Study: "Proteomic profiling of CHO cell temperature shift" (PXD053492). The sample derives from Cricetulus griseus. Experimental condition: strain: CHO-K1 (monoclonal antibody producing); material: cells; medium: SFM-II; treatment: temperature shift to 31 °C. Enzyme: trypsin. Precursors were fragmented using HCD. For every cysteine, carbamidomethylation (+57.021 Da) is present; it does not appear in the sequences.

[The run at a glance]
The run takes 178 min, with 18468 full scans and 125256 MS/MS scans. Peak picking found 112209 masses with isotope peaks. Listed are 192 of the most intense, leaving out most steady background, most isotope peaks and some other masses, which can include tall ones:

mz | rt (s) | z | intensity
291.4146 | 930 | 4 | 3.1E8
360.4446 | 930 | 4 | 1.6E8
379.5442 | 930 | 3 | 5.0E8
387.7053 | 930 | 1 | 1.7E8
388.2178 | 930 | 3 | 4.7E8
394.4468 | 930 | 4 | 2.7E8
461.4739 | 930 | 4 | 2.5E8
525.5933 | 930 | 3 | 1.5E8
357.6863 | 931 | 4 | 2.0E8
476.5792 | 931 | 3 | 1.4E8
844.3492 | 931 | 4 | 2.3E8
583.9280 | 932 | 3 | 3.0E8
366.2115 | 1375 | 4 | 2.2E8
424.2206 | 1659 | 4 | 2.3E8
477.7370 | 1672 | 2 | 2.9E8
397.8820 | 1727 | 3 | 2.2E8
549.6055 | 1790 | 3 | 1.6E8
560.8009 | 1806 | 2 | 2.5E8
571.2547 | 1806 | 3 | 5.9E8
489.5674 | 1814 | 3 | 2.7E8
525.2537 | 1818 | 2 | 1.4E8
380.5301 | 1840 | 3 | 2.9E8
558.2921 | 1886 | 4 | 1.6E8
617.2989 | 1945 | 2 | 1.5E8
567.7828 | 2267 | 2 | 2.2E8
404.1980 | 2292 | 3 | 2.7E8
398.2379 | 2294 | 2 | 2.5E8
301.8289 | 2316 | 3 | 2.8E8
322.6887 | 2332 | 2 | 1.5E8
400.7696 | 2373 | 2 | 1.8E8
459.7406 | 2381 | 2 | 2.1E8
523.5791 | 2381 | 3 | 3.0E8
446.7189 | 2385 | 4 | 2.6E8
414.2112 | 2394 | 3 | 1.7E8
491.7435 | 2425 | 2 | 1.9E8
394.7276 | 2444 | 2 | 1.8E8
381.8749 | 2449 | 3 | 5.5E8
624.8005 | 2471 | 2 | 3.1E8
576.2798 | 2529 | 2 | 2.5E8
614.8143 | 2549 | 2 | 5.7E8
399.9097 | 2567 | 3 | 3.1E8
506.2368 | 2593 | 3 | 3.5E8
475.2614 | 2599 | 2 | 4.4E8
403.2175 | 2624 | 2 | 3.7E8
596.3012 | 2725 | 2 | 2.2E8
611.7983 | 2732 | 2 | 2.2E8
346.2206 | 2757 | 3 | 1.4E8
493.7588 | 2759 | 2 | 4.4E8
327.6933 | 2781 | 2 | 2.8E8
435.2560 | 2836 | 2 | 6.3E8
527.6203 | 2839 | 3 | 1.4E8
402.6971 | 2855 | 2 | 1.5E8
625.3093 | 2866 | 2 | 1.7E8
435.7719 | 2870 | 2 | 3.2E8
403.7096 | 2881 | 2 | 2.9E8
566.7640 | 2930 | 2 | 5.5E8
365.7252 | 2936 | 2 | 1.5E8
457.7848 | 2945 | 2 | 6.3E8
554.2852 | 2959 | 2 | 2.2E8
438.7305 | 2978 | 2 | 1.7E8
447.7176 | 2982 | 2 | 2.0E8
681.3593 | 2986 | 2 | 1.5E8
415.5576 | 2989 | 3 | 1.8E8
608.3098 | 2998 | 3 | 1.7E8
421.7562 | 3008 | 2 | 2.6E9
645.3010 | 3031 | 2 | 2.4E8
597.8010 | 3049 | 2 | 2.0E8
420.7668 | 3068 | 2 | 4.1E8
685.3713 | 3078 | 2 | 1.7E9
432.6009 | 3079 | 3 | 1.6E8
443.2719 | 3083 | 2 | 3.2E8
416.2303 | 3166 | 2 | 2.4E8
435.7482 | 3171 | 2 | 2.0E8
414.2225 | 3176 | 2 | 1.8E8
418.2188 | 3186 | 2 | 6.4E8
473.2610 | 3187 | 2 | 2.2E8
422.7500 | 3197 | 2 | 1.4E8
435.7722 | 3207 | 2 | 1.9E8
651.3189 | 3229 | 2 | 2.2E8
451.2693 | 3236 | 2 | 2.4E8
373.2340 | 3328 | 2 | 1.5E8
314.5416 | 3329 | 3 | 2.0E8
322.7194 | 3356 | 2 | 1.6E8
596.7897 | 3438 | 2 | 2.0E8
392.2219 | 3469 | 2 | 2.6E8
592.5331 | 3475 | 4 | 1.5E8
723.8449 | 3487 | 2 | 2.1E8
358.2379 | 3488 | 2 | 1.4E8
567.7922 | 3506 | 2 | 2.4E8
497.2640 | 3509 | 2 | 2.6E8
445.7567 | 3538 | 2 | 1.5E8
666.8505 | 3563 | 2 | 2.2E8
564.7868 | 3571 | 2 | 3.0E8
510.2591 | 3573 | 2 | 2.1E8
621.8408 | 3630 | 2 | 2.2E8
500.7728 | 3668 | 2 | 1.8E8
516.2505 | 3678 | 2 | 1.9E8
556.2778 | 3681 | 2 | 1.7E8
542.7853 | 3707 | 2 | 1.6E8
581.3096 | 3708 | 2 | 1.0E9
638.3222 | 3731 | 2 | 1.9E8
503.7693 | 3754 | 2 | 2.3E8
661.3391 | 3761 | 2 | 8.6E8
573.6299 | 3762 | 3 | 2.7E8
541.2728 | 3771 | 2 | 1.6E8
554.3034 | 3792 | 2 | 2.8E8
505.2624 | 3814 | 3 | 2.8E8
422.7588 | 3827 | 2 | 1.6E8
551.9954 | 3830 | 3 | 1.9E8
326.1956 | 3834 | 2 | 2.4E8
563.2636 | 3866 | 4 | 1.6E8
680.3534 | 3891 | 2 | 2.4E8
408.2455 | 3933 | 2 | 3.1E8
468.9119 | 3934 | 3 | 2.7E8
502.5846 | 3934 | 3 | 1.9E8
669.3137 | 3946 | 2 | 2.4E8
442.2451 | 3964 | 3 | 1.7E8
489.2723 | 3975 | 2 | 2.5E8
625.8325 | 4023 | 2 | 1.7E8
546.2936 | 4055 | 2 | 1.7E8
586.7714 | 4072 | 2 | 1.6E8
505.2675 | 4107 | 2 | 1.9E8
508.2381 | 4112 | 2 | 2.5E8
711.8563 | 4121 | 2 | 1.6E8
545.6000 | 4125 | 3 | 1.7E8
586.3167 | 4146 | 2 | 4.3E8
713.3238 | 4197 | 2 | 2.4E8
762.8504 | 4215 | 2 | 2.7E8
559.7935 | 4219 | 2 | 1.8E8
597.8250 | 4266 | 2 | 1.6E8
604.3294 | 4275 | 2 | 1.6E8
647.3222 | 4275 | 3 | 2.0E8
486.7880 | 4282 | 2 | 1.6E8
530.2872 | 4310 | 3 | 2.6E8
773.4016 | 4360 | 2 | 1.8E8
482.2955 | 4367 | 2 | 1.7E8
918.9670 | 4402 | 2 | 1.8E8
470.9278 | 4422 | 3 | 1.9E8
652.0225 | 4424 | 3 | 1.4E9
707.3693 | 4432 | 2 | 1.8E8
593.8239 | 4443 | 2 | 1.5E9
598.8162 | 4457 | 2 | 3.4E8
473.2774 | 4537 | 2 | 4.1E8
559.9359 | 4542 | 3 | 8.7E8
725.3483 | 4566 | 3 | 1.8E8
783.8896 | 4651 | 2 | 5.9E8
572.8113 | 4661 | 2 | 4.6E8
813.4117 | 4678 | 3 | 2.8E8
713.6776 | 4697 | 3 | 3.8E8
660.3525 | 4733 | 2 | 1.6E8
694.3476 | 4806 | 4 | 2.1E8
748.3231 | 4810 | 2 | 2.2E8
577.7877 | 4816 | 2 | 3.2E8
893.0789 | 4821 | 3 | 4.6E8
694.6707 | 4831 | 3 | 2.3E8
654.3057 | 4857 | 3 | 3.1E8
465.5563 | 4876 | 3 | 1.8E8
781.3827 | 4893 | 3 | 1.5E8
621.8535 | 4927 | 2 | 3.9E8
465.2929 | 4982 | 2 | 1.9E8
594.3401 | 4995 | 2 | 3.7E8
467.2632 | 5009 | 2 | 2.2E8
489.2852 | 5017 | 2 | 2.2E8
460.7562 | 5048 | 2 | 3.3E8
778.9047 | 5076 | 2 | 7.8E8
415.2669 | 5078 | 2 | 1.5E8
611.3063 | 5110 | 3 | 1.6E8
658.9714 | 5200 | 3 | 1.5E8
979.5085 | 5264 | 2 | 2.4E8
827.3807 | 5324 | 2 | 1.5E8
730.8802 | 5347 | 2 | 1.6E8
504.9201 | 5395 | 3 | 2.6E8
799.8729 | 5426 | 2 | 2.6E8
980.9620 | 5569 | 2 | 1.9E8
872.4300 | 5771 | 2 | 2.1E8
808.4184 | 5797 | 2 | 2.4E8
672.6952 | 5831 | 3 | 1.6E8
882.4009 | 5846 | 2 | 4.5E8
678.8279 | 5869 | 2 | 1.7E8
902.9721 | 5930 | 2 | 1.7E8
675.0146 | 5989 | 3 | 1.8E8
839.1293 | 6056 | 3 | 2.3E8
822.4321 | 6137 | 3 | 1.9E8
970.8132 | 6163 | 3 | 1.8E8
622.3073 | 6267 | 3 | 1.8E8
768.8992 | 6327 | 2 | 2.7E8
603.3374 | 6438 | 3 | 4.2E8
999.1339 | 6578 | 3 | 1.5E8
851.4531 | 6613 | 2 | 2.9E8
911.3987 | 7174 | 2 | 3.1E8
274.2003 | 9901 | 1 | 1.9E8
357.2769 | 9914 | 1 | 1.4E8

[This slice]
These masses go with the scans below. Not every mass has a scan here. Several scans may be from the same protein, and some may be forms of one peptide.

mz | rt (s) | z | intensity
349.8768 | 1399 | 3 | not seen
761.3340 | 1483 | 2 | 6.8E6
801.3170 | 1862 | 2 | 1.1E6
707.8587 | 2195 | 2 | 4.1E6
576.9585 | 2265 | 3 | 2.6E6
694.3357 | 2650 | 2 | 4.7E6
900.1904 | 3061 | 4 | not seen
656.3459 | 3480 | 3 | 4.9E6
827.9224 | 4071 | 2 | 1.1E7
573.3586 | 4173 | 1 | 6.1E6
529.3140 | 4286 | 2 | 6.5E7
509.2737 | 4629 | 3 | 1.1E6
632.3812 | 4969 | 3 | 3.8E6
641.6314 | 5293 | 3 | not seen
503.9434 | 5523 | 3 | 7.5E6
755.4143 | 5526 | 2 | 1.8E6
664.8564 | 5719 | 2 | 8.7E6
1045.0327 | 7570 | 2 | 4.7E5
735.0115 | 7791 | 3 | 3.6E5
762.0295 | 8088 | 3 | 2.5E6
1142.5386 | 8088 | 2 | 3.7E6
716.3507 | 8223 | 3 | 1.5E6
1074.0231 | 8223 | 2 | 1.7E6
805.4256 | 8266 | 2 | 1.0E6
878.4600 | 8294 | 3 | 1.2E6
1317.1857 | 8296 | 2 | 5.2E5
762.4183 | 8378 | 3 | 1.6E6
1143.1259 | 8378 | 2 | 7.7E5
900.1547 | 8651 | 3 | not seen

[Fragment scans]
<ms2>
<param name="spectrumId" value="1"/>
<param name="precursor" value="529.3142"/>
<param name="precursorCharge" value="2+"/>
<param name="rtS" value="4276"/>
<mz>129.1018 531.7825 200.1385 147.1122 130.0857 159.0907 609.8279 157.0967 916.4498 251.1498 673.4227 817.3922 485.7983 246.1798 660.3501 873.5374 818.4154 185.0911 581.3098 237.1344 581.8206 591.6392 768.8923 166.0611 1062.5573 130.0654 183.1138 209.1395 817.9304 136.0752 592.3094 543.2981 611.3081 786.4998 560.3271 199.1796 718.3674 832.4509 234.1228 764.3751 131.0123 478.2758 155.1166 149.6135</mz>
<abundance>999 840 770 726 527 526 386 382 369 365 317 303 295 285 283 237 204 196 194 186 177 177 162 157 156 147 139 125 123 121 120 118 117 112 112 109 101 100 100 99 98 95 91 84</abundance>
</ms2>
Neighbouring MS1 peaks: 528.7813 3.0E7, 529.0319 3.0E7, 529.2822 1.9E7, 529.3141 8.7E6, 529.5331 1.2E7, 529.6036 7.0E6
Proposed sequence: SPSLLQSVVK (almost certain, 99%)
Source protein: Myb-binding protein 1A isoform X3 (Mybbp1a, A0A9J7GDD4)
Peak assignments:
129.1018 y1-H2O
130.0857 y1-NH3
147.1122 y1
157.0967 a2
185.0911 b2
246.1798 y2
485.7983 y9++
673.4227 y6
786.4998 y7
873.5374 y8

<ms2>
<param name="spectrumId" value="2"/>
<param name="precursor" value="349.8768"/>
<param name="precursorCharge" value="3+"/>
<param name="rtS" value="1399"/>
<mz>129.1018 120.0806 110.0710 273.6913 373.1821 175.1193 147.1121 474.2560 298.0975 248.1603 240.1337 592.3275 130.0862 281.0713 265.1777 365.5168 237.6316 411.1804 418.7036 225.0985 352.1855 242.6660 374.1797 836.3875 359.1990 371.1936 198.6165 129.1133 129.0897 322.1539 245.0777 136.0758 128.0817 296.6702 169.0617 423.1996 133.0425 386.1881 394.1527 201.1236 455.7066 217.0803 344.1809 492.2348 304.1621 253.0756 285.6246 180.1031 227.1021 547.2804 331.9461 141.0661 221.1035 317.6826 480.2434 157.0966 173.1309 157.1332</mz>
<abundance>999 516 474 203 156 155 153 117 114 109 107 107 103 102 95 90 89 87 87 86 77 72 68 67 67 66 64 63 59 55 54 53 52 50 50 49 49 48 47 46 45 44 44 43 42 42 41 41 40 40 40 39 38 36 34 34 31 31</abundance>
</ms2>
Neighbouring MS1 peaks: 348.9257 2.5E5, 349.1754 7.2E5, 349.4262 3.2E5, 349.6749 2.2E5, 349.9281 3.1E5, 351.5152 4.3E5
Proposed sequence: KKGFLPETK (highly likely, 90%)
Source protein: Myb-binding protein 1A isoform X3 (Mybbp1a, A0A9J7GDD4)
Peak assignments:
120.0806 imm(F)
129.1018 b2++
130.0862 y1-NH3
147.1121 y1
237.6316 y4++
248.1603 y2
474.2560 y4

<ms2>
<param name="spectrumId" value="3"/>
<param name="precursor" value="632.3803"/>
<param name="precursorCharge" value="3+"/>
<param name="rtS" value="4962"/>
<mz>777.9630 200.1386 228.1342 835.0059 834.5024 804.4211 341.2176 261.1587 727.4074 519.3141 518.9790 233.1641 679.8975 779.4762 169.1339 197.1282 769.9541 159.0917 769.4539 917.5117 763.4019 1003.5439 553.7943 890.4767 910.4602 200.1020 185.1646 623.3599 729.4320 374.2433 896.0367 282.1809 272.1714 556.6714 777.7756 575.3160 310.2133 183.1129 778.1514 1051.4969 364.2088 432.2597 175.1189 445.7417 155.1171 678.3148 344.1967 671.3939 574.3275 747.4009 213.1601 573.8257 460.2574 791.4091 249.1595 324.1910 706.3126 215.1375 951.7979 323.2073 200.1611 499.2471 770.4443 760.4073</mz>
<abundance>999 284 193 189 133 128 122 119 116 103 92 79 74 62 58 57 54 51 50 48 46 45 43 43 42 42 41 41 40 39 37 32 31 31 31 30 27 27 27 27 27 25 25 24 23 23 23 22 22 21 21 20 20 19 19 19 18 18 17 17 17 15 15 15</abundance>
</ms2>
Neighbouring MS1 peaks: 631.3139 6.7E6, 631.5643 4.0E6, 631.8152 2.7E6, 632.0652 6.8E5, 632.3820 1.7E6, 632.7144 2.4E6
Proposed sequence: NLLPVLVQHVSGPLRPR (almost certain, 99%)
Source protein: Myb-binding protein 1A isoform X3 (Mybbp1a, A0A9J7GDD4)
Peak assignments:
169.1339 int PV-CO
175.1189 y1
185.1646 int VL-CO
197.1282 int PV
200.1386 a2
213.1601 int VL
228.1342 b2
272.1714 y2
310.2133 int LPV
323.2073 b3-H2O
324.1910 b3-NH3
341.2176 b3
432.2597 y8-H2O++
518.9790 y14+++
519.3141 y14+++ isotope
556.6714 y15+++
573.8257 y10++
574.3275 y10++ isotope
623.3599 y11++
671.3939 y12-NH3++
679.8975 y12++
729.4320 y13++
769.4539 y14-NH3++
769.9541 y14-NH3++ isotope
777.9630 y14++
834.5024 y15++
835.0059 y15++ isotope

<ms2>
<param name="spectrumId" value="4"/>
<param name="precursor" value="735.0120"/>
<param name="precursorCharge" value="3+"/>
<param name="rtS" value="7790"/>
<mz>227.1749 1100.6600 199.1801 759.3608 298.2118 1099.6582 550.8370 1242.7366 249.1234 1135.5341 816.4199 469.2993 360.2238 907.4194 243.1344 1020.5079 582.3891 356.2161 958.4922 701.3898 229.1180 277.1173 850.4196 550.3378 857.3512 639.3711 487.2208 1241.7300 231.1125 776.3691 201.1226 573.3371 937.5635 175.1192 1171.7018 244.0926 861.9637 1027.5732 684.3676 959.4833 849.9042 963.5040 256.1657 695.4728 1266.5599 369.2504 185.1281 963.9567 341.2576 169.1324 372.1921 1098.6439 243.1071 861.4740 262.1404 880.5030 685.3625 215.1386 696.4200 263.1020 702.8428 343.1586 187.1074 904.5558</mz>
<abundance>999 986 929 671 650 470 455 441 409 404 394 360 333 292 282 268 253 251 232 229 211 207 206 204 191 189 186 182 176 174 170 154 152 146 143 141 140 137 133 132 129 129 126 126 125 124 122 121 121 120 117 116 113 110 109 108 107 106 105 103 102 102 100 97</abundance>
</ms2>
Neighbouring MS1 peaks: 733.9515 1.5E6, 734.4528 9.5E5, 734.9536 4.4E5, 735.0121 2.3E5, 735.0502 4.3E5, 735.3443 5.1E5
Proposed sequence: EFLDFFW[+31.9898]DIAKPEQETR (highly likely, 85%)
Source protein: Myb-binding protein 1A isoform X3 (Mybbp1a, A0A9J7GDD4)
Peak assignments:
175.1192 y1
249.1234 a2
277.1173 b2
372.1921 b3-H2O
487.2208 b4-H2O
702.8428 y11++
759.3608 y6
776.3691 y12++
849.9042 y13++
907.4194 y14++
958.4922 y8
963.9567 y15++

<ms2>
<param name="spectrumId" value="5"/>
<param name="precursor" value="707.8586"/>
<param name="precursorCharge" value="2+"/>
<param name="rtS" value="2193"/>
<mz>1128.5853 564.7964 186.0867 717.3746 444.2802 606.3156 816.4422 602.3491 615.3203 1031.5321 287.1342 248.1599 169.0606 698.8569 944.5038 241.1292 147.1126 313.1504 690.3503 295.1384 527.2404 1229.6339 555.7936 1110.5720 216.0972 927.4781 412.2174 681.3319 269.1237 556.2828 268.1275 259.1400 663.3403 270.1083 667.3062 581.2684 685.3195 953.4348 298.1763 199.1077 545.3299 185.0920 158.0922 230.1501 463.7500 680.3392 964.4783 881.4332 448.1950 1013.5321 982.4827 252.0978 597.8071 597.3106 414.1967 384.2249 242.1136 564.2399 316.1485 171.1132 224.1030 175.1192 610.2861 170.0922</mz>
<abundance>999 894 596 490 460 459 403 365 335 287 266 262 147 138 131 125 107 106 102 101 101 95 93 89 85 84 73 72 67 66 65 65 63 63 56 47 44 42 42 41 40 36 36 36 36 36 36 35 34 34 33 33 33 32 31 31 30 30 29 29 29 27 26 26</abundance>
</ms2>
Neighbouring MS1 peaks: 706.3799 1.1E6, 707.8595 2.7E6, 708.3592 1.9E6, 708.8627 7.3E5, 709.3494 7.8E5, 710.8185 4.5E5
Proposed sequence: ANTPSQVN[+0.9840]GTPVTK (almost certain, 99%)
Source protein: Myb-binding protein 1A isoform X3 (Mybbp1a, A0A9J7GDD4)
Peak assignments:
147.1126 y1
158.0922 a2
169.0606 b2-NH3
171.1132 int TP-CO
185.0920 int PS
186.0867 b2
199.1077 int TP
216.0972 int NT
230.1501 y2-H2O
248.1599 y2
259.1400 a3
269.1237 b3-H2O
270.1083 b3-NH3
287.1342 b3
295.1384 int NTP-H2O
298.1763 int TPV
313.1504 int NTP
412.2174 int PSQV
414.1967 int TPSQ
444.2802 y4
463.7500 y9-H2O++
527.2404 int PSQVN[+0.9840]
545.3299 y5
555.7936 y11-H2O++
556.2828 y11-NH3++
564.7964 y11++
581.2684 b6-H2O
602.3491 y6
606.3156 y12-H2O++
615.3203 y12++
663.3403 y13-H2O++
680.3392 b7-H2O
698.8569 precursor-H2O++
717.3746 y7
816.4422 y8
927.4781 y9-NH3
944.5038 y9
953.4348 b10-H2O
1013.5321 y10-H2O
1031.5321 y10
1110.5720 y11-H2O
1128.5853 y11
1229.6339 y12

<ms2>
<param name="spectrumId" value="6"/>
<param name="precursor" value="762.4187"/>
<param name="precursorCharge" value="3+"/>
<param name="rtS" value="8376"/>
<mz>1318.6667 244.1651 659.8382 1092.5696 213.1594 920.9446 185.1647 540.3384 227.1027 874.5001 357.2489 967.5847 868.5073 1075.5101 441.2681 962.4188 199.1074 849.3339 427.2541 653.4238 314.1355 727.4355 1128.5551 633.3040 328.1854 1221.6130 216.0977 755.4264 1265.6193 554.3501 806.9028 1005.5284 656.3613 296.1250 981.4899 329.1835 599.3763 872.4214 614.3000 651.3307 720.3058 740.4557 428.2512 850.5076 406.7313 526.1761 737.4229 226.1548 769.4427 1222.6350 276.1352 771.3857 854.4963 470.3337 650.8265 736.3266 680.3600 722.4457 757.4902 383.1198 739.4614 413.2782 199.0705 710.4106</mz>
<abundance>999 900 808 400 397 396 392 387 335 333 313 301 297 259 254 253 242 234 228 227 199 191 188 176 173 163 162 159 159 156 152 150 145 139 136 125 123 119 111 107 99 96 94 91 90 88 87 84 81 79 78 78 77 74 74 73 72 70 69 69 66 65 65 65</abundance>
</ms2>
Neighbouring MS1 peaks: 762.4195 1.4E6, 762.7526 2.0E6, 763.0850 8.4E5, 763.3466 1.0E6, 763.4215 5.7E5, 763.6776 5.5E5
Proposed sequence: VLVDILSQVPESMFQEILPK (almost certain, 99%)
Source protein: Myb-binding protein 1A isoform X3 (Mybbp1a, A0A9J7GDD4)
Peak assignments:
185.1647 a2
199.1074 int PE-CO
213.1594 b2
216.0977 int SQ
226.1548 y2-H2O
227.1027 int PE
244.1651 y2
276.1352 int FQ
296.1250 int PES-H2O
314.1355 int PES
328.1854 int LVD
329.1835 int LSQ
357.2489 y3
427.2541 b4
428.2512 int LSQV
441.2681 int LVDI
470.3337 y4
540.3384 b5
599.3763 y5
650.8265 y11-H2O++
651.3307 y11-NH3++
653.4238 b6
659.8382 y11++
710.4106 y6-NH3
720.3058 int PESMFQ
722.4457 b7-H2O
727.4355 y6
740.4557 b7
850.5076 b8-H2O
868.5073 b8
874.5001 y7
967.5847 b9
1092.5696 y9
1221.6130 y10
1318.6667 y11
Likely also present: ESDDPMAYIHFTAEGEVTFK, 3+, precursor 763.01. Ions: y6 680.3600, y9 981.4899, y10 1128.5551, y11 1265.6193

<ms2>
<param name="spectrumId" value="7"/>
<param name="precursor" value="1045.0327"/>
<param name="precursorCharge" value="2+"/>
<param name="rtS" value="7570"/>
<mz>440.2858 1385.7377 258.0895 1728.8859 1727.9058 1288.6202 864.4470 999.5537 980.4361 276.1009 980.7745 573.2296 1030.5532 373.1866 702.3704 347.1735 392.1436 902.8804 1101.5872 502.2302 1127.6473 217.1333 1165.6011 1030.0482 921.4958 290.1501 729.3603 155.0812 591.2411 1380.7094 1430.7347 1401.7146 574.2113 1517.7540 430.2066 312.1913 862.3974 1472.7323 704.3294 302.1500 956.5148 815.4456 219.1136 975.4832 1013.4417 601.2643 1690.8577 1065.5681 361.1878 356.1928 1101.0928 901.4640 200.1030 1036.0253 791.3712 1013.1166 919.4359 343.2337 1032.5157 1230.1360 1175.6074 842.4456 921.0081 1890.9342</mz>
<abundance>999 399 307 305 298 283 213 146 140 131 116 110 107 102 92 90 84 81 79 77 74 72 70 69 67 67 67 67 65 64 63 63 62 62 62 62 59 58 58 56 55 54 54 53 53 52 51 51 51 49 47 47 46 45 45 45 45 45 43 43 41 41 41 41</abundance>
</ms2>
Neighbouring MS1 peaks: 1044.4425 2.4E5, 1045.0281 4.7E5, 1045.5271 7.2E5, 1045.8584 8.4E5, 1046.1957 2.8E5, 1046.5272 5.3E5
Proposed sequence: QAFEDIPLCSILGQIQEK (more likely than not, 80%)
Source protein: Myb-binding protein 1A isoform X3 (Mybbp1a, A0A9J7GDD4), if the peptide is right
Peak assignments:
200.1030 b2
347.1735 b3
573.2296 b5-H2O
574.2113 b5-NH3
591.2411 b5
702.3704 y6
704.3294 b6
1036.0253 precursor-H2O++
1175.6074 y10
1385.7377 y12

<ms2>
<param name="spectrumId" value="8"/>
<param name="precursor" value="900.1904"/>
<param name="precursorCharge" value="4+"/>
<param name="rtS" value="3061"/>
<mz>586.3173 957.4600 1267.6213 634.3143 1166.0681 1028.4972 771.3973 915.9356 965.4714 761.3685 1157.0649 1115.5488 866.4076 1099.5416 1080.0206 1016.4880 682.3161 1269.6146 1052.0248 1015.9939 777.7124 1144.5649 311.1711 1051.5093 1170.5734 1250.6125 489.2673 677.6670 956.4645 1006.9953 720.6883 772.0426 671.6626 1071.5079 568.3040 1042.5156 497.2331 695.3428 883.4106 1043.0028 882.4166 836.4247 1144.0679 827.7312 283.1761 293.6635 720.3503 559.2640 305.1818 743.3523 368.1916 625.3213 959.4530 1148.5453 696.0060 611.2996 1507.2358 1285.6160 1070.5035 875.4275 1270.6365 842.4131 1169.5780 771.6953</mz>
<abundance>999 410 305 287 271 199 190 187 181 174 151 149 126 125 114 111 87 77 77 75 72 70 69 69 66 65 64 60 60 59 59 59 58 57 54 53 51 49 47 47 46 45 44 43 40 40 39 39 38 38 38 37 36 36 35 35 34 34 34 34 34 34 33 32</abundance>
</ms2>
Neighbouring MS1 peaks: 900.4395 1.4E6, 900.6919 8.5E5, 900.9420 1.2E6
Proposed sequence: VKSEDTTPGKDATSGQEVVTAGATPAAAGEGQPPSTGK (highly likely, 90%)
Source protein: Myb-binding protein 1A isoform X3 (Mybbp1a, A0A9J7GDD4)
Peak assignments:
283.1761 int PGK
293.6635 y6++
305.1818 y3
311.1711 int PAAA
368.1916 int PAAAG
489.2673 y5
497.2331 int PAAAGE
559.2640 b5
568.3040 y6-H2O
586.3173 y6
634.3143 y14++
677.6670 b20+++
720.3503 y16++
743.3523 b7-H2O
761.3685 b7
771.3973 y8
777.7124 b24+++
866.4076 b17++
875.4275 y20-H2O++
882.4166 y9-H2O
883.4106 y9-NH3
915.9356 b18++
956.4645 b19-H2O++
957.4600 y10
965.4714 b19++
1006.9953 b20-H2O++
1015.9939 b20++
1016.4880 b20++ isotope
1028.4972 y11
1042.5156 b21-H2O++
1043.0028 b21-NH3++
1051.5093 b21++
1071.5079 b22-NH3++
1080.0206 b22++
1099.5416 y12
1115.5488 b23++
1157.0649 b24-H2O++
1166.0681 b24++
1170.5734 y13
1250.6125 y14-NH3
1267.6213 y14
1269.6146 y28-NH3++
1285.6160 b27++

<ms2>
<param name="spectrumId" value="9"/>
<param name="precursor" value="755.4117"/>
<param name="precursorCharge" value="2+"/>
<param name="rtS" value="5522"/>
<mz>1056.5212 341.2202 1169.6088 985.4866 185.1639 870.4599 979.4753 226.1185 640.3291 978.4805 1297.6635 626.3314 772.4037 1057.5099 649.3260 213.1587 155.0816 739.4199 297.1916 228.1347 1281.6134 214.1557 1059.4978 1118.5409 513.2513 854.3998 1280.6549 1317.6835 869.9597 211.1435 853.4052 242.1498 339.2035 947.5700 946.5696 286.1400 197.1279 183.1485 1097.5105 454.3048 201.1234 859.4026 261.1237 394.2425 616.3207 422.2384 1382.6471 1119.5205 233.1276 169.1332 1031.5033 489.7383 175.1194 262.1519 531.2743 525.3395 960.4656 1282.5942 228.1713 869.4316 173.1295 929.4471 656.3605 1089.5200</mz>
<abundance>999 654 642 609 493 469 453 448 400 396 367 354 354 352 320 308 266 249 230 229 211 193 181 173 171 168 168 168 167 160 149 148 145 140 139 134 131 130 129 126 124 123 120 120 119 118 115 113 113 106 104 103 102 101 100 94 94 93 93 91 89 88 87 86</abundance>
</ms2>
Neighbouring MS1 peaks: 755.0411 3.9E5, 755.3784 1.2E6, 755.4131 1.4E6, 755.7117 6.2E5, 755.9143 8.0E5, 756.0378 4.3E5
Proposed sequence: LVQLADMLLNHSR (almost certain, 99%)
Source protein: Myb-binding protein 1A isoform X3 (Mybbp1a, A0A9J7GDD4)
Peak assignments:
175.1194 y1
185.1639 a2
213.1587 b2
214.1557 int QL-CO
228.1347 int VQ
242.1498 int QL
262.1519 y2
341.2202 b3
454.3048 b4
513.2513 y4
525.3395 b5
616.3207 b11-NH3++
626.3314 y5
640.3291 y11-H2O++
739.4199 y6
870.4599 y7
985.4866 y8
1056.5212 y9
1169.6088 y10
1280.6549 y11-NH3
1297.6635 y11
1317.6835 b12-H2O
Likely also present: GPAVGIDLGTTYSCVGVFQHGK, 3+, precursor 755.04. Ions: b2 155.0816, b3 226.1185, y7 772.4037, y9 1031.5033, y10 1118.5409, y12 1382.6471

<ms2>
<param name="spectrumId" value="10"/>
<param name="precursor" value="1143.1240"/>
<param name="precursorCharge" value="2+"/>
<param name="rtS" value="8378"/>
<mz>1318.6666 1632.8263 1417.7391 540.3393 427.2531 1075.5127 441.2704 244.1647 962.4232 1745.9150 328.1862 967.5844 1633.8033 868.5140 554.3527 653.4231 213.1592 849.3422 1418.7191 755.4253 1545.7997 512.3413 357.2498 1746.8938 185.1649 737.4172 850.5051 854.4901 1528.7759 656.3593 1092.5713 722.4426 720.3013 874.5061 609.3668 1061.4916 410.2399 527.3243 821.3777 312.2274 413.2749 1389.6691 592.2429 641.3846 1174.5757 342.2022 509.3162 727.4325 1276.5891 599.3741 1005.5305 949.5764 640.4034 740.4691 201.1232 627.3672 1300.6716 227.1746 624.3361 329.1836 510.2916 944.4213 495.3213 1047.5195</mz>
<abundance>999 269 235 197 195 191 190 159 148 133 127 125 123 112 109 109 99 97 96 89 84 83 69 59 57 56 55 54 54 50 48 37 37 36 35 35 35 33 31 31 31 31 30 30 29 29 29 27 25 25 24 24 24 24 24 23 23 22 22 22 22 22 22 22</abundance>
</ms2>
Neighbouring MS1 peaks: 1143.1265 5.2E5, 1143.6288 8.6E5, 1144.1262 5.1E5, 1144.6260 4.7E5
Same neutral mass as scan 6, at another charge and at about the same time. Shared peaks include scan 6's b9, y2, y3, y5, y6, y7, y9 and y11.
Proposed sequence: VLVDILSQVPESMFQEILPK (almost certain, 99%)
Source protein: Myb-binding protein 1A isoform X3 (Mybbp1a, A0A9J7GDD4)
Peak assignments:
185.1649 a2
201.1232 int LS
213.1592 b2
227.1746 int IL
244.1647 y2
312.2274 b3
328.1862 int LVD
329.1836 int LSQ
342.2022 int DIL
357.2498 y3
427.2531 b4
441.2704 int LVDI
512.3413 a5
540.3393 b5
592.2429 int PESMF
599.3741 y5
653.4231 b6
720.3013 int PESMFQ
722.4426 b7-H2O
727.4325 y6
850.5051 b8-H2O
868.5140 b8
874.5061 y7
949.5764 b9-H2O
967.5844 b9
1005.5305 y8
1092.5713 y9
1300.6716 y11-H2O
1318.6666 y11
1417.7391 y12
1528.7759 y13-NH3
1545.7997 y13
1632.8263 y14
1745.9150 y15

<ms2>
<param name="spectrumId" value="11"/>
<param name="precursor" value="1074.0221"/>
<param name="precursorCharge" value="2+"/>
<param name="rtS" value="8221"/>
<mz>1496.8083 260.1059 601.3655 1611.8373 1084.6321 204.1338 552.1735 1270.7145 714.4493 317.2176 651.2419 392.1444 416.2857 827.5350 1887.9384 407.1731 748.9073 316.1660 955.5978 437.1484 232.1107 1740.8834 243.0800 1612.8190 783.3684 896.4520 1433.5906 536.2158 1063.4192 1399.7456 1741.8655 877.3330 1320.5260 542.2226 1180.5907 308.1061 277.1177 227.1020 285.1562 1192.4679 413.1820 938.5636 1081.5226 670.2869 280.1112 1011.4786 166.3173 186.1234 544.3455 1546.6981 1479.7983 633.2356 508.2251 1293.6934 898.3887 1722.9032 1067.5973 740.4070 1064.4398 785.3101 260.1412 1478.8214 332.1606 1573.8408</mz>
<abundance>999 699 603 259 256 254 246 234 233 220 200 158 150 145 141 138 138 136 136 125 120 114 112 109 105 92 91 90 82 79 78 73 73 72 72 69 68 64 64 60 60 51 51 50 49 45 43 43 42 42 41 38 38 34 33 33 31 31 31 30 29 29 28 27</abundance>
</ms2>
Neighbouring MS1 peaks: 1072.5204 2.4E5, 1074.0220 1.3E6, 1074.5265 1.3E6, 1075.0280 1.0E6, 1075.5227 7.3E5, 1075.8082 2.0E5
Proposed sequence: VCFEDPEWEQLIGQVLGK (almost certain, 99%)
Source protein: Myb-binding protein 1A isoform X3 (Mybbp1a, A0A9J7GDD4)
Peak assignments:
186.1234 y2-H2O
204.1338 y2
227.1020 int PE
232.1107 a2
260.1059 b2
277.1177 int FE
280.1112 int CF-CO
285.1562 int GQV
308.1061 int CF
317.2176 y3
392.1444 int FED
407.1731 b3
413.1820 int PEW
416.2857 y4
437.1484 int CFE
508.2251 a4
536.2158 b4
542.2226 int PEWE
544.3455 y5
552.1735 int CFED
601.3655 y6
633.2356 b5-H2O
651.2419 b5
714.4493 y7
748.9073 y13++
783.3684 int PEWEQL
827.5350 y8
877.3330 b7
938.5636 y9-NH3
955.5978 y9
1063.4192 b8
1067.5973 y10-NH3
1084.6321 y10
1192.4679 b9
1270.7145 y11
1320.5260 b10
1399.7456 y12
1433.5906 b11
1479.7983 y13-NH3
1496.8083 y13
1546.6981 b12
1611.8373 y14
1740.8834 y15
1887.9384 y16

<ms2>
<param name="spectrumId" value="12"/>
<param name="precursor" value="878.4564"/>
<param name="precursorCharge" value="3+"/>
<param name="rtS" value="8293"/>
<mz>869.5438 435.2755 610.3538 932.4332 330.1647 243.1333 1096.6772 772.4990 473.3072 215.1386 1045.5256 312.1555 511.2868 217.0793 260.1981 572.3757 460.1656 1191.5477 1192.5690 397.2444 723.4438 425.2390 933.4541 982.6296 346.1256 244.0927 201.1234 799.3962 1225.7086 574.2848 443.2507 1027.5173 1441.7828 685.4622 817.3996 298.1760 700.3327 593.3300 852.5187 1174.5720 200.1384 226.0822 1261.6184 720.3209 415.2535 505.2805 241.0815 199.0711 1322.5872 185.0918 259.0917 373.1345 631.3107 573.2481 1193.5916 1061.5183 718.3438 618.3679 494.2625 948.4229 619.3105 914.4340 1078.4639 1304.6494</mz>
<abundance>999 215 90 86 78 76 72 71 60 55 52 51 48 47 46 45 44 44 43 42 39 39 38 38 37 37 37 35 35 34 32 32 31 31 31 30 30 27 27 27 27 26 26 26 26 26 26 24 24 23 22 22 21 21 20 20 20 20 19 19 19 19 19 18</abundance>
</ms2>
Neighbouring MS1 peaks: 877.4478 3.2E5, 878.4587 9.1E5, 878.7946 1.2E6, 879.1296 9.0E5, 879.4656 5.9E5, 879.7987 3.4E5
Proposed sequence: LESLMGSVDLFSEENIPSLVNVLK (almost certain, 99%)
Source protein: Myb-binding protein 1A isoform X3 (Mybbp1a, A0A9J7GDD4)
Peak assignments:
185.0918 int PS
199.0711 int ES-H2O
201.1234 int SL
215.1386 a2
217.0793 int ES
226.0822 int EN-H2O
241.0815 int EE-H2O
243.1333 b2
244.0927 int EN
259.0917 int EE
260.1981 y2
298.1760 int IPS
312.1555 b3-H2O
330.1647 b3
346.1256 int SEE
373.1345 int EEN
397.2444 int PSLV
415.2535 a4
425.2390 b4-H2O
435.2755 y8++
443.2507 b4
460.1656 int SEEN
473.3072 y4
511.2868 int PSLVN
572.3757 y5
574.2848 b5
610.3538 int PSLVNV
631.3107 b6
685.4622 y6
700.3327 b7-H2O
718.3438 b7
772.4990 y7
799.3962 b8-H2O
817.3996 b8
852.5187 y8-NH3
869.5438 y8
914.4340 b9-H2O
932.4332 b9
982.6296 y9
1027.5173 b10-H2O
1045.5256 b10
1096.6772 y10
1174.5720 b11-H2O
1192.5690 b11
1225.7086 y11
1261.6184 b12-H2O
1441.7828 y13

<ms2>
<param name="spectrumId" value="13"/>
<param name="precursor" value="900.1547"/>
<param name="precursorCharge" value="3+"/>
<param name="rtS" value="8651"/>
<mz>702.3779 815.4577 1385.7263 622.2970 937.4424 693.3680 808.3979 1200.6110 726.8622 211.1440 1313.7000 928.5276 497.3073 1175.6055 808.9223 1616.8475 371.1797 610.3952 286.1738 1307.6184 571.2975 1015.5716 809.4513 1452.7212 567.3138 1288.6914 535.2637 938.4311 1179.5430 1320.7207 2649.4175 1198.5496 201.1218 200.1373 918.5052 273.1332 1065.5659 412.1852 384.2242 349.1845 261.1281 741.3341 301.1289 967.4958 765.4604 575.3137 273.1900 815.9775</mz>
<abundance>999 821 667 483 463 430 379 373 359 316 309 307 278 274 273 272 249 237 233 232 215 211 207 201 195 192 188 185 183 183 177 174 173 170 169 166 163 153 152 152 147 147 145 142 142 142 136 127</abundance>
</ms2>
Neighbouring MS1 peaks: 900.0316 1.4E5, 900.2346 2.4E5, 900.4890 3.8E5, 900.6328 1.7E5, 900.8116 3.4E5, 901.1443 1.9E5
Proposed sequence: ALAQLLQAFEDIPLCSILGQIQEK (highly likely, 90%)
Source protein: Myb-binding protein 1A isoform X3 (Mybbp1a, A0A9J7GDD4)
Peak assignments:
384.2242 b4
497.3073 b5
610.3952 b6
693.3680 y12++
702.3779 y6
815.4577 y7
1015.5716 y9
1175.6055 y10
1200.6110 b11
1288.6914 y11
1313.7000 b12
1385.7263 y12

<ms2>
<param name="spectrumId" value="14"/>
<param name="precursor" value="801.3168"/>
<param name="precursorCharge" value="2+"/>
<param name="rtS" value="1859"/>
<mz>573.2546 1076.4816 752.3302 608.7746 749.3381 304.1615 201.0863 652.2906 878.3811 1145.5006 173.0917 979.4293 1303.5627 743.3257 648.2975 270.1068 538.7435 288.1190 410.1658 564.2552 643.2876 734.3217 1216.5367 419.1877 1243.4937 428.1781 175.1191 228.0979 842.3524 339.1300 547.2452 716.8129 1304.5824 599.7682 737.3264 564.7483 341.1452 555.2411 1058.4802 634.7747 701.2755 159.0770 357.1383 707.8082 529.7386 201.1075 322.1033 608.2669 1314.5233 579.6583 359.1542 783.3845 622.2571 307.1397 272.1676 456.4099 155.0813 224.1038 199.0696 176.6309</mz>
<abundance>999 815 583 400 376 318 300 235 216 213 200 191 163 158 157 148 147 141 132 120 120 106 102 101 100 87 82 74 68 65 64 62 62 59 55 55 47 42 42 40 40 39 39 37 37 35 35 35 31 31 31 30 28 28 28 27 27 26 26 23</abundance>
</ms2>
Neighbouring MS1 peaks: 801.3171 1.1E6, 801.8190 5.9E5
Proposed sequence: AESAS[+79.9663]PTETTQDER (almost certain, 99%)
Source protein: Myb-binding protein 1A isoform X3 (Mybbp1a, A0A9J7GDD4)
Peak assignments:
159.0770 int SA
173.0917 a2
175.1191 y1
201.0863 b2
270.1068 b3-H2O
288.1190 b3
304.1615 y2
341.1452 b4-H2O
359.1542 b4
419.1877 y3
428.1781 b5-H3PO4
529.7386 y9-H2O++
538.7435 y9++
547.2452 y4
573.2546 y10-H3PO4++
608.7746 y11-H3PO4++
648.2975 y5
652.2906 y12-H3PO4++
701.2755 y12++
716.8129 y13-H3PO4++
749.3381 y6
752.3302 precursor-H3PO4++
878.3811 y7
979.4293 y8
1058.4802 y9-H2O
1076.4816 y9
1145.5006 y10-H3PO4
1216.5367 y11-H3PO4
1243.4937 y10
1303.5627 y12-H3PO4
1314.5233 y11

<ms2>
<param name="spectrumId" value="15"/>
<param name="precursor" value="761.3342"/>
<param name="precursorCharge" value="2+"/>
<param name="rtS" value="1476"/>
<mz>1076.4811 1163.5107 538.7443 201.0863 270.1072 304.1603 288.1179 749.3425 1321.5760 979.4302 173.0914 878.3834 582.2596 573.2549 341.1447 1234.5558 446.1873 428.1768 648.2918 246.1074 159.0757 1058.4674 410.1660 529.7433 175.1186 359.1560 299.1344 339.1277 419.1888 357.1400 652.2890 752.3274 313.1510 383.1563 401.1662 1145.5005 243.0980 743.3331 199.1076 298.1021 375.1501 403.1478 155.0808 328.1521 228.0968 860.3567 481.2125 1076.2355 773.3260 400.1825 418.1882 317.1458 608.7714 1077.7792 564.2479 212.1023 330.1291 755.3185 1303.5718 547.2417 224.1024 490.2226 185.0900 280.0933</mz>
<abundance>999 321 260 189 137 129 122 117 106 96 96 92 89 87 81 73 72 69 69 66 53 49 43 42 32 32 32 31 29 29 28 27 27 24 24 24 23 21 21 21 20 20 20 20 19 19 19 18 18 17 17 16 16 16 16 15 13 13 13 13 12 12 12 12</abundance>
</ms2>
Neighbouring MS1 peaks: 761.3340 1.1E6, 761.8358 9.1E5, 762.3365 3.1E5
Against scan 14, this peptide measures about 79.97 Da lighter. Recurring here: scan 14's y3, y4, y5, y6, y7, y8, y9 and y9++. Shifted by that mass: that scan's y10 to 1163.5107, y11 to 1234.5558.
Proposed sequence: AESASPTETTQDER (almost certain, 99%)
Source protein: Myb-binding protein 1A isoform X3 (Mybbp1a, A0A9J7GDD4)
Peak assignments:
159.0757 int SA
173.0914 a2
175.1186 y1
185.0900 int SP
199.1076 int PT
201.0863 b2
228.0968 int SAS-H2O
246.1074 int SAS
270.1072 b3-H2O
288.1179 b3
304.1603 y2
341.1447 b4-H2O
359.1560 b4
375.1501 int ESAS
419.1888 y3
428.1768 b5-H2O
446.1873 b5
481.2125 y8-H2O++
490.2226 y8++
529.7433 y9-H2O++
538.7443 y9++
547.2417 y4
573.2549 y10-H2O++
582.2596 y10++
608.7714 y11-H2O++
648.2918 y5
652.2890 y12-H2O++
749.3425 y6
752.3274 precursor-H2O++
755.3185 b8-H2O
773.3260 b8
878.3834 y7
979.4302 y8
1058.4674 y9-H2O
1076.4811 y9
1145.5005 y10-H2O
1163.5107 y10
1234.5558 y11
1303.5718 y12-H2O
1321.5760 y12

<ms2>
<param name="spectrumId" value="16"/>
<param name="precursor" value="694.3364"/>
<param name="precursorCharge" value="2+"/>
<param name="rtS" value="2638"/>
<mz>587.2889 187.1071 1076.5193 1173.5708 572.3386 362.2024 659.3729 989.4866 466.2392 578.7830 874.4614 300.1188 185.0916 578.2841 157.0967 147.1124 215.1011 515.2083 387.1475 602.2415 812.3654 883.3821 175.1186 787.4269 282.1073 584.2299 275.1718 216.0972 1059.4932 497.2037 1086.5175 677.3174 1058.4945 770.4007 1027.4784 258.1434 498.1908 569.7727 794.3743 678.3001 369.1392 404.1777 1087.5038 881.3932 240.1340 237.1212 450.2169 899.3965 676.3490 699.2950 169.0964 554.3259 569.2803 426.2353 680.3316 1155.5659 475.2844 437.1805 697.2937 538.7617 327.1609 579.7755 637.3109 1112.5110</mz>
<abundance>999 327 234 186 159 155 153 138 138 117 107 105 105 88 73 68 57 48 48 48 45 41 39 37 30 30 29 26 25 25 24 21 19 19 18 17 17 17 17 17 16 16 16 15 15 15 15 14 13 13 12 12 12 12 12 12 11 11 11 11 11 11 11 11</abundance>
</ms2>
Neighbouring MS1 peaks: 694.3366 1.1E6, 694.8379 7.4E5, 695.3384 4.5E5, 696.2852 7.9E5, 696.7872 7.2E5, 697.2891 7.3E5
Proposed sequence: DVPSDSQSPISQK (almost certain, 99%)
Source protein: Myb-binding protein 1A isoform X3 (Mybbp1a, A0A9J7GDD4)
Peak assignments:
147.1124 y1
157.0967 int PS-CO
185.0916 int PS
187.1071 a2
215.1011 b2
216.0972 int SQ
258.1434 y2-NH3
275.1718 y2
282.1073 int PSD-H2O
300.1188 int PSD
362.2024 y3
387.1475 int PSDS
426.2353 int QSPI
475.2844 y4
515.2083 int PSDSQ
538.7617 y10++
554.3259 y5-H2O
572.3386 y5
578.2841 y11-H2O++
578.7830 y11-H2O++ isotope
587.2889 y11++
602.2415 int PSDSQS
659.3729 y6
770.4007 y7-NH3
787.4269 y7
874.4614 y8
989.4866 y9
1059.4932 y10-NH3
1076.5193 y10
1155.5659 y11-H2O
1173.5708 y11

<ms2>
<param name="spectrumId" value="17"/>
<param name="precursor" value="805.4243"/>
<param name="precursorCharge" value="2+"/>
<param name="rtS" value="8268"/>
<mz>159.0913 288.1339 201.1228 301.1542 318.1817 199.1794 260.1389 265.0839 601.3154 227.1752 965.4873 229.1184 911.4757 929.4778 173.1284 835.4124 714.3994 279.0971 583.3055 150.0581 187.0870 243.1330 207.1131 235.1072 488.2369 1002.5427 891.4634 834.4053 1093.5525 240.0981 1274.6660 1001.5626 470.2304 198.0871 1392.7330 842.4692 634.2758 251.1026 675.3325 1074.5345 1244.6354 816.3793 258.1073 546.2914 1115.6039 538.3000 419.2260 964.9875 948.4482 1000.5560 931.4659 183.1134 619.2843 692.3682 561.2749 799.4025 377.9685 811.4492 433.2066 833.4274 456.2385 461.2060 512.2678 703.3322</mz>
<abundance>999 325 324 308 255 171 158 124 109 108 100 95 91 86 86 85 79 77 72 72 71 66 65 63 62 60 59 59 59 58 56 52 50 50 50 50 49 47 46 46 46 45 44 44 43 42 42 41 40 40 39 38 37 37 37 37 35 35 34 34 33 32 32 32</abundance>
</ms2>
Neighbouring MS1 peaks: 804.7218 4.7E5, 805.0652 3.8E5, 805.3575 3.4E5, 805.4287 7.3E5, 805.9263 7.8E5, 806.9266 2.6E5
Proposed sequence: LLSSEALQSYVTWL (almost certain, 99%)
Source protein: Myb-binding protein 1A isoform X3 (Mybbp1a, A0A9J7GDD4)
Peak assignments:
159.0913 imm(W)
199.1794 a2
227.1752 b2
318.1817 y2
419.2260 y3
512.2678 b5-H2O
583.3055 b6-H2O
601.3154 b6
714.3994 b7
842.4692 b8
911.4757 b9-H2O
929.4778 b9
1074.5345 b10-H2O
1274.6660 b12-H2O

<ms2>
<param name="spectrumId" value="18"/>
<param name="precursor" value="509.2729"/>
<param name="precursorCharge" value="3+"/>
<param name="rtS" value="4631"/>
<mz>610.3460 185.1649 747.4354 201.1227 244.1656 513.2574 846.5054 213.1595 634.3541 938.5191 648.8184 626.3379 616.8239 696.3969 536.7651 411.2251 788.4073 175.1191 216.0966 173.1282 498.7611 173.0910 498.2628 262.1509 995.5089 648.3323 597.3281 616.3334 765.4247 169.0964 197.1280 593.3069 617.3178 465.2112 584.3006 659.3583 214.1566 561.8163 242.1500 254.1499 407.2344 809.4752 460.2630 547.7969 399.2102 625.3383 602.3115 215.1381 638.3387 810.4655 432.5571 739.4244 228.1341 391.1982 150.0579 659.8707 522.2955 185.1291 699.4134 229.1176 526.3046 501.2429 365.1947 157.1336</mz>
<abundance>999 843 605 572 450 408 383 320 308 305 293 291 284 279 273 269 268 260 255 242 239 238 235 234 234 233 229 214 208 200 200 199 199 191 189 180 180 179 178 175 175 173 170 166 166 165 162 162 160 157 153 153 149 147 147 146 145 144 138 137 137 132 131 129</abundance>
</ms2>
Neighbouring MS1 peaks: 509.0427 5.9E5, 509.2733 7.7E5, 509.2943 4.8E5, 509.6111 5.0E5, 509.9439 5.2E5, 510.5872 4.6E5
Relative to scan 9, this peptide measures about 15.99 Da heavier. Recurring here: that scan's b2, y1, y2, y4, y5 and y6.
Proposed sequence: LVQLADM[+15.9949]LLNHSR (almost certain, 99%)
Source protein: Myb-binding protein 1A isoform X3 (Mybbp1a, A0A9J7GDD4)
Peak assignments:
175.1191 y1
185.1649 a2
213.1595 b2
262.1509 y2
365.1947 int LNH
399.2102 y3
501.2429 y8++
513.2574 y4
536.7651 y9++
584.3006 y10-H2O++
593.3069 y10++
626.3379 y5
648.3323 y11-H2O++
648.8184 y11-NH3++
739.4244 y6

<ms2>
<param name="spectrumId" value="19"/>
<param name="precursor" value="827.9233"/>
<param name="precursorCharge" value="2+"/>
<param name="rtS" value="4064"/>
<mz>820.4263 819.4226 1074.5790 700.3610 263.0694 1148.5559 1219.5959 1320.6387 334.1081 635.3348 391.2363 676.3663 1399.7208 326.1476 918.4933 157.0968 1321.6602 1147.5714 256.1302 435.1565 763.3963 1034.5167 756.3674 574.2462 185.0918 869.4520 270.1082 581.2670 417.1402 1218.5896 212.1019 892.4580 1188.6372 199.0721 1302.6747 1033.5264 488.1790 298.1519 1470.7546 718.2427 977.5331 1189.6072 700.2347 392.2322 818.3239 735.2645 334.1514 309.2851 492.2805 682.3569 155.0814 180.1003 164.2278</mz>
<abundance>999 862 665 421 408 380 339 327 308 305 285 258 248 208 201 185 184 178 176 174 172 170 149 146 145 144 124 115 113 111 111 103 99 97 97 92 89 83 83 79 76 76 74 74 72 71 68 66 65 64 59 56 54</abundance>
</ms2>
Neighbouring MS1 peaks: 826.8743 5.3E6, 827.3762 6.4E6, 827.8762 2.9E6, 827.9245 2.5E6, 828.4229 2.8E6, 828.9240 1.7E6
Proposed sequence: SPAPNNPTLSPSTPFK (almost certain, 99%)
Source protein: Myb-binding protein 1A isoform X3 (Mybbp1a, A0A9J7GDD4)
Peak assignments:
157.0968 a2
185.0918 b2
256.1302 b3
326.1476 int PNN
391.2363 y3
492.2805 y4
581.2670 b6
676.3663 y6
700.3610 y13++
763.3963 y7
819.4226 precursor-NH3++
892.4580 b9
977.5331 y9
1074.5790 y10
1188.6372 y11
1302.6747 y12
1399.7208 y13
1470.7546 y14
Likely also present: M[+15.9949]DATANDVPSPYEVK, 2+, precursor 826.87. Ions: b2 263.0694, b3 334.1081, b4 435.1565, y5 635.3348, b7 735.2645, y8 918.4933, y9 1033.5264

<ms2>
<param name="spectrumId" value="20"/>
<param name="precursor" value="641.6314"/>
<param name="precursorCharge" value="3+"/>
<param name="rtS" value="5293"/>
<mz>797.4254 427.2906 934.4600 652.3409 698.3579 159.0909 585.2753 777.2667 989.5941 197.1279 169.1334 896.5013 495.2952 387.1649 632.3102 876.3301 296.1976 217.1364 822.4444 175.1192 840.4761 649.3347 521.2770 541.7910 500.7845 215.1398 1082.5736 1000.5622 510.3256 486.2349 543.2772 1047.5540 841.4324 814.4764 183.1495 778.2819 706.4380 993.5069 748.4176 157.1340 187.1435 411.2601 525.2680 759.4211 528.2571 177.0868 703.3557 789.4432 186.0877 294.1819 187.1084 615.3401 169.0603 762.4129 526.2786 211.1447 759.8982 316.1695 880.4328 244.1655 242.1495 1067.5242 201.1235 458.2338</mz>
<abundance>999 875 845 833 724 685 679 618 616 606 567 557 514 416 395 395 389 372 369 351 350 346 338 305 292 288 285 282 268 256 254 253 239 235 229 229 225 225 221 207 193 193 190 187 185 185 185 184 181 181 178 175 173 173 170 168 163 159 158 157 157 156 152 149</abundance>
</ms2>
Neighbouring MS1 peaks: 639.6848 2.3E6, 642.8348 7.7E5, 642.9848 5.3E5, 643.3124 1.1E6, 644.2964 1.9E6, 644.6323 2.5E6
Proposed sequence: SPTESCDVLGDIQTCIK (highly likely, 90%)
Source protein: Myb-binding protein 1A isoform X3 (Mybbp1a, A0A9J7GDD4)
Peak assignments:
316.1695 y5-H2O++
521.2770 y4
632.3102 y5-NH3
649.3347 y5
762.4129 y6
777.2667 b7
876.3301 b8
934.4600 y8
1047.5540 y9

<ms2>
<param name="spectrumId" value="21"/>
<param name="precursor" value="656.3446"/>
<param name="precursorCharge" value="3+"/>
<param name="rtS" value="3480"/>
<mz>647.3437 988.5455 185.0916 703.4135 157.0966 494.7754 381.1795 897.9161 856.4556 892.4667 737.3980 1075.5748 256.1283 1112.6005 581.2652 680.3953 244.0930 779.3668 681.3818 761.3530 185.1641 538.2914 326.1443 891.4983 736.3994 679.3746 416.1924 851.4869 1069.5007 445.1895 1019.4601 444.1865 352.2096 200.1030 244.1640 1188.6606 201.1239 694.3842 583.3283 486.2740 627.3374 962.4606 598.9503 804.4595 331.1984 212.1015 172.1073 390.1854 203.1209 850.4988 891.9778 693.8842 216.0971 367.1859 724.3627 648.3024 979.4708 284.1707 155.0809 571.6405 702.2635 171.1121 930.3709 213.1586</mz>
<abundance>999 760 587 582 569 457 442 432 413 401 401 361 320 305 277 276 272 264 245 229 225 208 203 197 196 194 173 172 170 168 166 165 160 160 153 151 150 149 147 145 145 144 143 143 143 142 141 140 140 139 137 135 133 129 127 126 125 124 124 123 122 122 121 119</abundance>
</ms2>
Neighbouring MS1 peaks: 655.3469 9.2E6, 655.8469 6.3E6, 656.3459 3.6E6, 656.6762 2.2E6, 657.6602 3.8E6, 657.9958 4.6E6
Against scan 19, the neutral mass is about 312.18 Da heavier. Recurring here: scan 19's b2, b3 and b6. Moved by the same mass, divided by the ion's charge: scan 19's y3 to 703.4135 (y6 here), y4 to 804.4595 (y7 here), y6 to 988.5455 (y9 here), y7 to 1075.5748 (y10 here), y13++ to 856.4556 (y16++ here).
Proposed sequence: SPAPNNPTLSPSTPFKSPK (almost certain, 99%)
Source protein: Myb-binding protein 1A isoform X3 (Mybbp1a, A0A9J7GDD4)
Peak assignments:
157.0966 a2
185.0916 b2
201.1239 int LS
212.1015 int PN
244.1640 y2
256.1283 b3
326.1443 int PNN
331.1984 y3
352.2096 y6++
494.7754 y9++
538.2914 y10++
581.2652 b6
627.3374 y18+++
693.8842 y13++
694.3842 y13++ isotope
703.4135 y6
761.3530 b8-H2O
779.3668 b8
804.4595 y7
856.4556 y16++
891.4983 y8
891.9778 y17++
962.4606 b10-NH3
988.5455 y9
1075.5748 y10
1188.6606 y11

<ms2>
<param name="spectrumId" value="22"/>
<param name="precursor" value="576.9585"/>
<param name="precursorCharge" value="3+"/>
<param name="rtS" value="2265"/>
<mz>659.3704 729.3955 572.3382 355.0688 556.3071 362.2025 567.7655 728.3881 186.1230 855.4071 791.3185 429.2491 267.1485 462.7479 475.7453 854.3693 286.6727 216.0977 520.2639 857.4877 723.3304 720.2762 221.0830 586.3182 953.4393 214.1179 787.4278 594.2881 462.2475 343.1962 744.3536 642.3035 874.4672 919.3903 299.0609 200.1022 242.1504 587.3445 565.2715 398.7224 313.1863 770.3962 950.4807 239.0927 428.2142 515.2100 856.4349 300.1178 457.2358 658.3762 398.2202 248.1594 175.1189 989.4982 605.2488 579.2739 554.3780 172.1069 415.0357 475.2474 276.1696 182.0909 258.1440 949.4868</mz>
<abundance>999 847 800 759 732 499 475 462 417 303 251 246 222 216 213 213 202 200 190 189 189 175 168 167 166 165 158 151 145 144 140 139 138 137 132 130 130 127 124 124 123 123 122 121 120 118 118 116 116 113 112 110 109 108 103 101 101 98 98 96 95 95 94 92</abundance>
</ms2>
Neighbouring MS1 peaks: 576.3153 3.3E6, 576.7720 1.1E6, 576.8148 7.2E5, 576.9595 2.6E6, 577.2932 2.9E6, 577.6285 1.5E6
Against scan 16, this peptide measures about 341.20 Da heavier. The peaks in common include that scan's y3, y5, y6, y7 and y8. Shifted by that mass: that scan's b2 to 556.3071 (b5 here).
Proposed sequence: NVKDVPSDSQSPISQK (almost certain, 99%)
Source protein: Myb-binding protein 1A isoform X3 (Mybbp1a, A0A9J7GDD4)
Peak assignments:
186.1230 a2
214.1179 b2
258.1440 y2-NH3
286.6727 y5++
300.1178 int PSD
343.1962 int VKD
362.2025 y3
428.2142 b8++
457.2358 b4
515.2100 int PSDSQ
556.3071 b5
572.3382 y5
579.2739 b11++
659.3704 y6
770.3962 y7-NH3
787.4278 y7
874.4672 y8

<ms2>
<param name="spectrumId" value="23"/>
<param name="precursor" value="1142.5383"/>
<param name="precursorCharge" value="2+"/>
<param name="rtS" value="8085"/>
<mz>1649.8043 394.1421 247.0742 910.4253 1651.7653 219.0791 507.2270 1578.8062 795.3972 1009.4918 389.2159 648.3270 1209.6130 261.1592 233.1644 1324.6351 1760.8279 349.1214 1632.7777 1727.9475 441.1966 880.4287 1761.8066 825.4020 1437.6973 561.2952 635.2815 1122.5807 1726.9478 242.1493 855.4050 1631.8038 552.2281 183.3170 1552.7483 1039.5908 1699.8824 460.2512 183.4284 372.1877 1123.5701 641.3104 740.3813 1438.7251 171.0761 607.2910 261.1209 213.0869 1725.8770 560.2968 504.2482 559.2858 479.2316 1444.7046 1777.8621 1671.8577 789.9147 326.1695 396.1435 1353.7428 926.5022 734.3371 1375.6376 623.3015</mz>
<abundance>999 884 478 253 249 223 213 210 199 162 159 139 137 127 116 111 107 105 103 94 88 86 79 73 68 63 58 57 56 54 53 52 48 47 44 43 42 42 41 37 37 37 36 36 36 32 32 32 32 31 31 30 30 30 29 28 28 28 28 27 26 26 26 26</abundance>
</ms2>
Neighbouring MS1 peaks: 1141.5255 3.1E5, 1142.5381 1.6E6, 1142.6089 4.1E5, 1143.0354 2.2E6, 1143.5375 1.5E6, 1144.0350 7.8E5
Proposed sequence: DMFLQPDLDSLVDFSTANQK (almost certain, 99%)
Source protein: Myb-binding protein 1A isoform X3 (Mybbp1a, A0A9J7GDD4)
Peak assignments:
213.0869 int PD
219.0791 a2
233.1644 int FL-CO
242.1493 int LQ
247.0742 b2
261.1592 int FL
326.1695 int PDL
372.1877 y3-NH3
389.2159 y3
394.1421 b3
441.1966 int PDLD
460.2512 y4
479.2316 a4
507.2270 b4
561.2952 y5
607.2910 a5
635.2815 b5
641.3104 int PDLDSL
648.3270 y6
795.3972 y7
825.4020 y15++
880.4287 y16-H2O++
910.4253 y8
1009.4918 y9
1122.5807 y10
1209.6130 y11
1324.6351 y12
1552.7483 y14
1631.8038 y15-H2O
1632.7777 y15-NH3
1649.8043 y15
1760.8279 y16-NH3
1777.8621 y16

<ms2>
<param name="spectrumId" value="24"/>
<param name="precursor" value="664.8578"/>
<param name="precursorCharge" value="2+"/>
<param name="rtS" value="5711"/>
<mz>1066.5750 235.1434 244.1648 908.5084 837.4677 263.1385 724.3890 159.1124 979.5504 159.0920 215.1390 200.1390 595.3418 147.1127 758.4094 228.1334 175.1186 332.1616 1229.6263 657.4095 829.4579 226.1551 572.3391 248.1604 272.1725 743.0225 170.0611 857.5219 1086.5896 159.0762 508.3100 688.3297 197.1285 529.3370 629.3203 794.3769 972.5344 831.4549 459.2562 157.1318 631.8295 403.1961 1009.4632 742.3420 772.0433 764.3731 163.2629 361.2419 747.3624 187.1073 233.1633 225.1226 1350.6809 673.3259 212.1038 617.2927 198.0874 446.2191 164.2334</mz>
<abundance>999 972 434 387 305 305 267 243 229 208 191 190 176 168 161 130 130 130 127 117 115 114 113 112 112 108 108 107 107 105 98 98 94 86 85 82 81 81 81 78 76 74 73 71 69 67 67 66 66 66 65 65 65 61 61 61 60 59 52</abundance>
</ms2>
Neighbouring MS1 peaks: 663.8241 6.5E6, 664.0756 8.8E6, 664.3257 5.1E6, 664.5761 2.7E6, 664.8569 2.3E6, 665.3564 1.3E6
Proposed sequence: VYSAALESFLTK (almost certain, 99%)
Source protein: Myb-binding protein 1A isoform X3 (Mybbp1a, A0A9J7GDD4)
Peak assignments:
147.1127 y1
159.0762 int SA
197.1285 int LT-H2O
215.1390 int LT
235.1434 a2
248.1604 y2
263.1385 b2
332.1616 b3-H2O
361.2419 y3
403.1961 b4-H2O
508.3100 y4
595.3418 y5
724.3890 y6
837.4677 y7
908.5084 y8
979.5504 y9
1066.5750 y10
1229.6263 y11

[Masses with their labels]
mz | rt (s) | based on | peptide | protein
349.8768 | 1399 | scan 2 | KKGFLPETK | Mybbp1a
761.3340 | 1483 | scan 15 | AESASPTETTQDER | Mybbp1a
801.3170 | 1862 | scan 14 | AESAS[+79.9663]PTETTQDER | Mybbp1a
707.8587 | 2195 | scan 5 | ANTPSQVN[+0.9840]GTPVTK | Mybbp1a
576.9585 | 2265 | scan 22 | NVKDVPSDSQSPISQK | Mybbp1a
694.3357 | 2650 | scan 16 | DVPSDSQSPISQK | Mybbp1a
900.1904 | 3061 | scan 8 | VKSEDTTPGKDATSGQEVVTAGATPAAAGEGQPPSTGK | Mybbp1a
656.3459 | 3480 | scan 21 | SPAPNNPTLSPSTPFKSPK | Mybbp1a
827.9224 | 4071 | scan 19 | SPAPNNPTLSPSTPFK | Mybbp1a
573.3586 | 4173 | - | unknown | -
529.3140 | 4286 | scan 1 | SPSLLQSVVK | Mybbp1a
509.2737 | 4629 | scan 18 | LVQLADM[+15.9949]LLNHSR | Mybbp1a
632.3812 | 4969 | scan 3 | NLLPVLVQHVSGPLRPR | Mybbp1a
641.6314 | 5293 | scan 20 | SPTESCDVLGDIQTCIK | Mybbp1a
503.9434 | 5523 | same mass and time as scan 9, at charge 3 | LVQLADMLLNHSR | Mybbp1a
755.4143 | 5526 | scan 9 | LVQLADMLLNHSR | Mybbp1a
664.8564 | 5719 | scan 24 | VYSAALESFLTK | Mybbp1a
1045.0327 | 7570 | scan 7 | QAFEDIPLCSILGQIQEK (uncertain) | Mybbp1a, if the peptide is right
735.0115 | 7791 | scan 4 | EFLDFFW[+31.9898]DIAKPEQETR | Mybbp1a
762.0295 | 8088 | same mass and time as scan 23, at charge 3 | DMFLQPDLDSLVDFSTANQK | Mybbp1a
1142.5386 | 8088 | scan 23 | DMFLQPDLDSLVDFSTANQK | Mybbp1a
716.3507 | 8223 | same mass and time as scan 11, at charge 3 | VCFEDPEWEQLIGQVLGK | Mybbp1a
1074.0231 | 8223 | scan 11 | VCFEDPEWEQLIGQVLGK | Mybbp1a
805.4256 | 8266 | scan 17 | LLSSEALQSYVTWL | Mybbp1a
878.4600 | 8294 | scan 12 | LESLMGSVDLFSEENIPSLVNVLK | Mybbp1a
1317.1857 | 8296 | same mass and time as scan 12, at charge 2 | LESLMGSVDLFSEENIPSLVNVLK | Mybbp1a
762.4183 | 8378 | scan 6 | VLVDILSQVPESMFQEILPK | Mybbp1a
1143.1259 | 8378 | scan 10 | VLVDILSQVPESMFQEILPK | Mybbp1a
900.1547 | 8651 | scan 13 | ALAQLLQAFEDIPLCSILGQIQEK | Mybbp1a

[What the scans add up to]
- Scans 1, 2, 3, 4, 5, 6, 8, 9, 10, 11, 12, 13, 14, 15, 16, 17, 18, 19, 20, 21, 22, 23 and 24: 20 peptides of Myb-binding protein 1A isoform X3 (Mybbp1a, A0A9J7GDD4). These scans cover residues 10-23, 32-48, 93-116, 178-197, 228-251, 396-409, 411-430, 544-556, 608-624, 977-988, 1011-1027, 1047-1064, 1159-1174, 1177-1185, 1190-1227, 1235-1267 and 1326-1335 of its 1347 residues. Scan 7 may belong here too.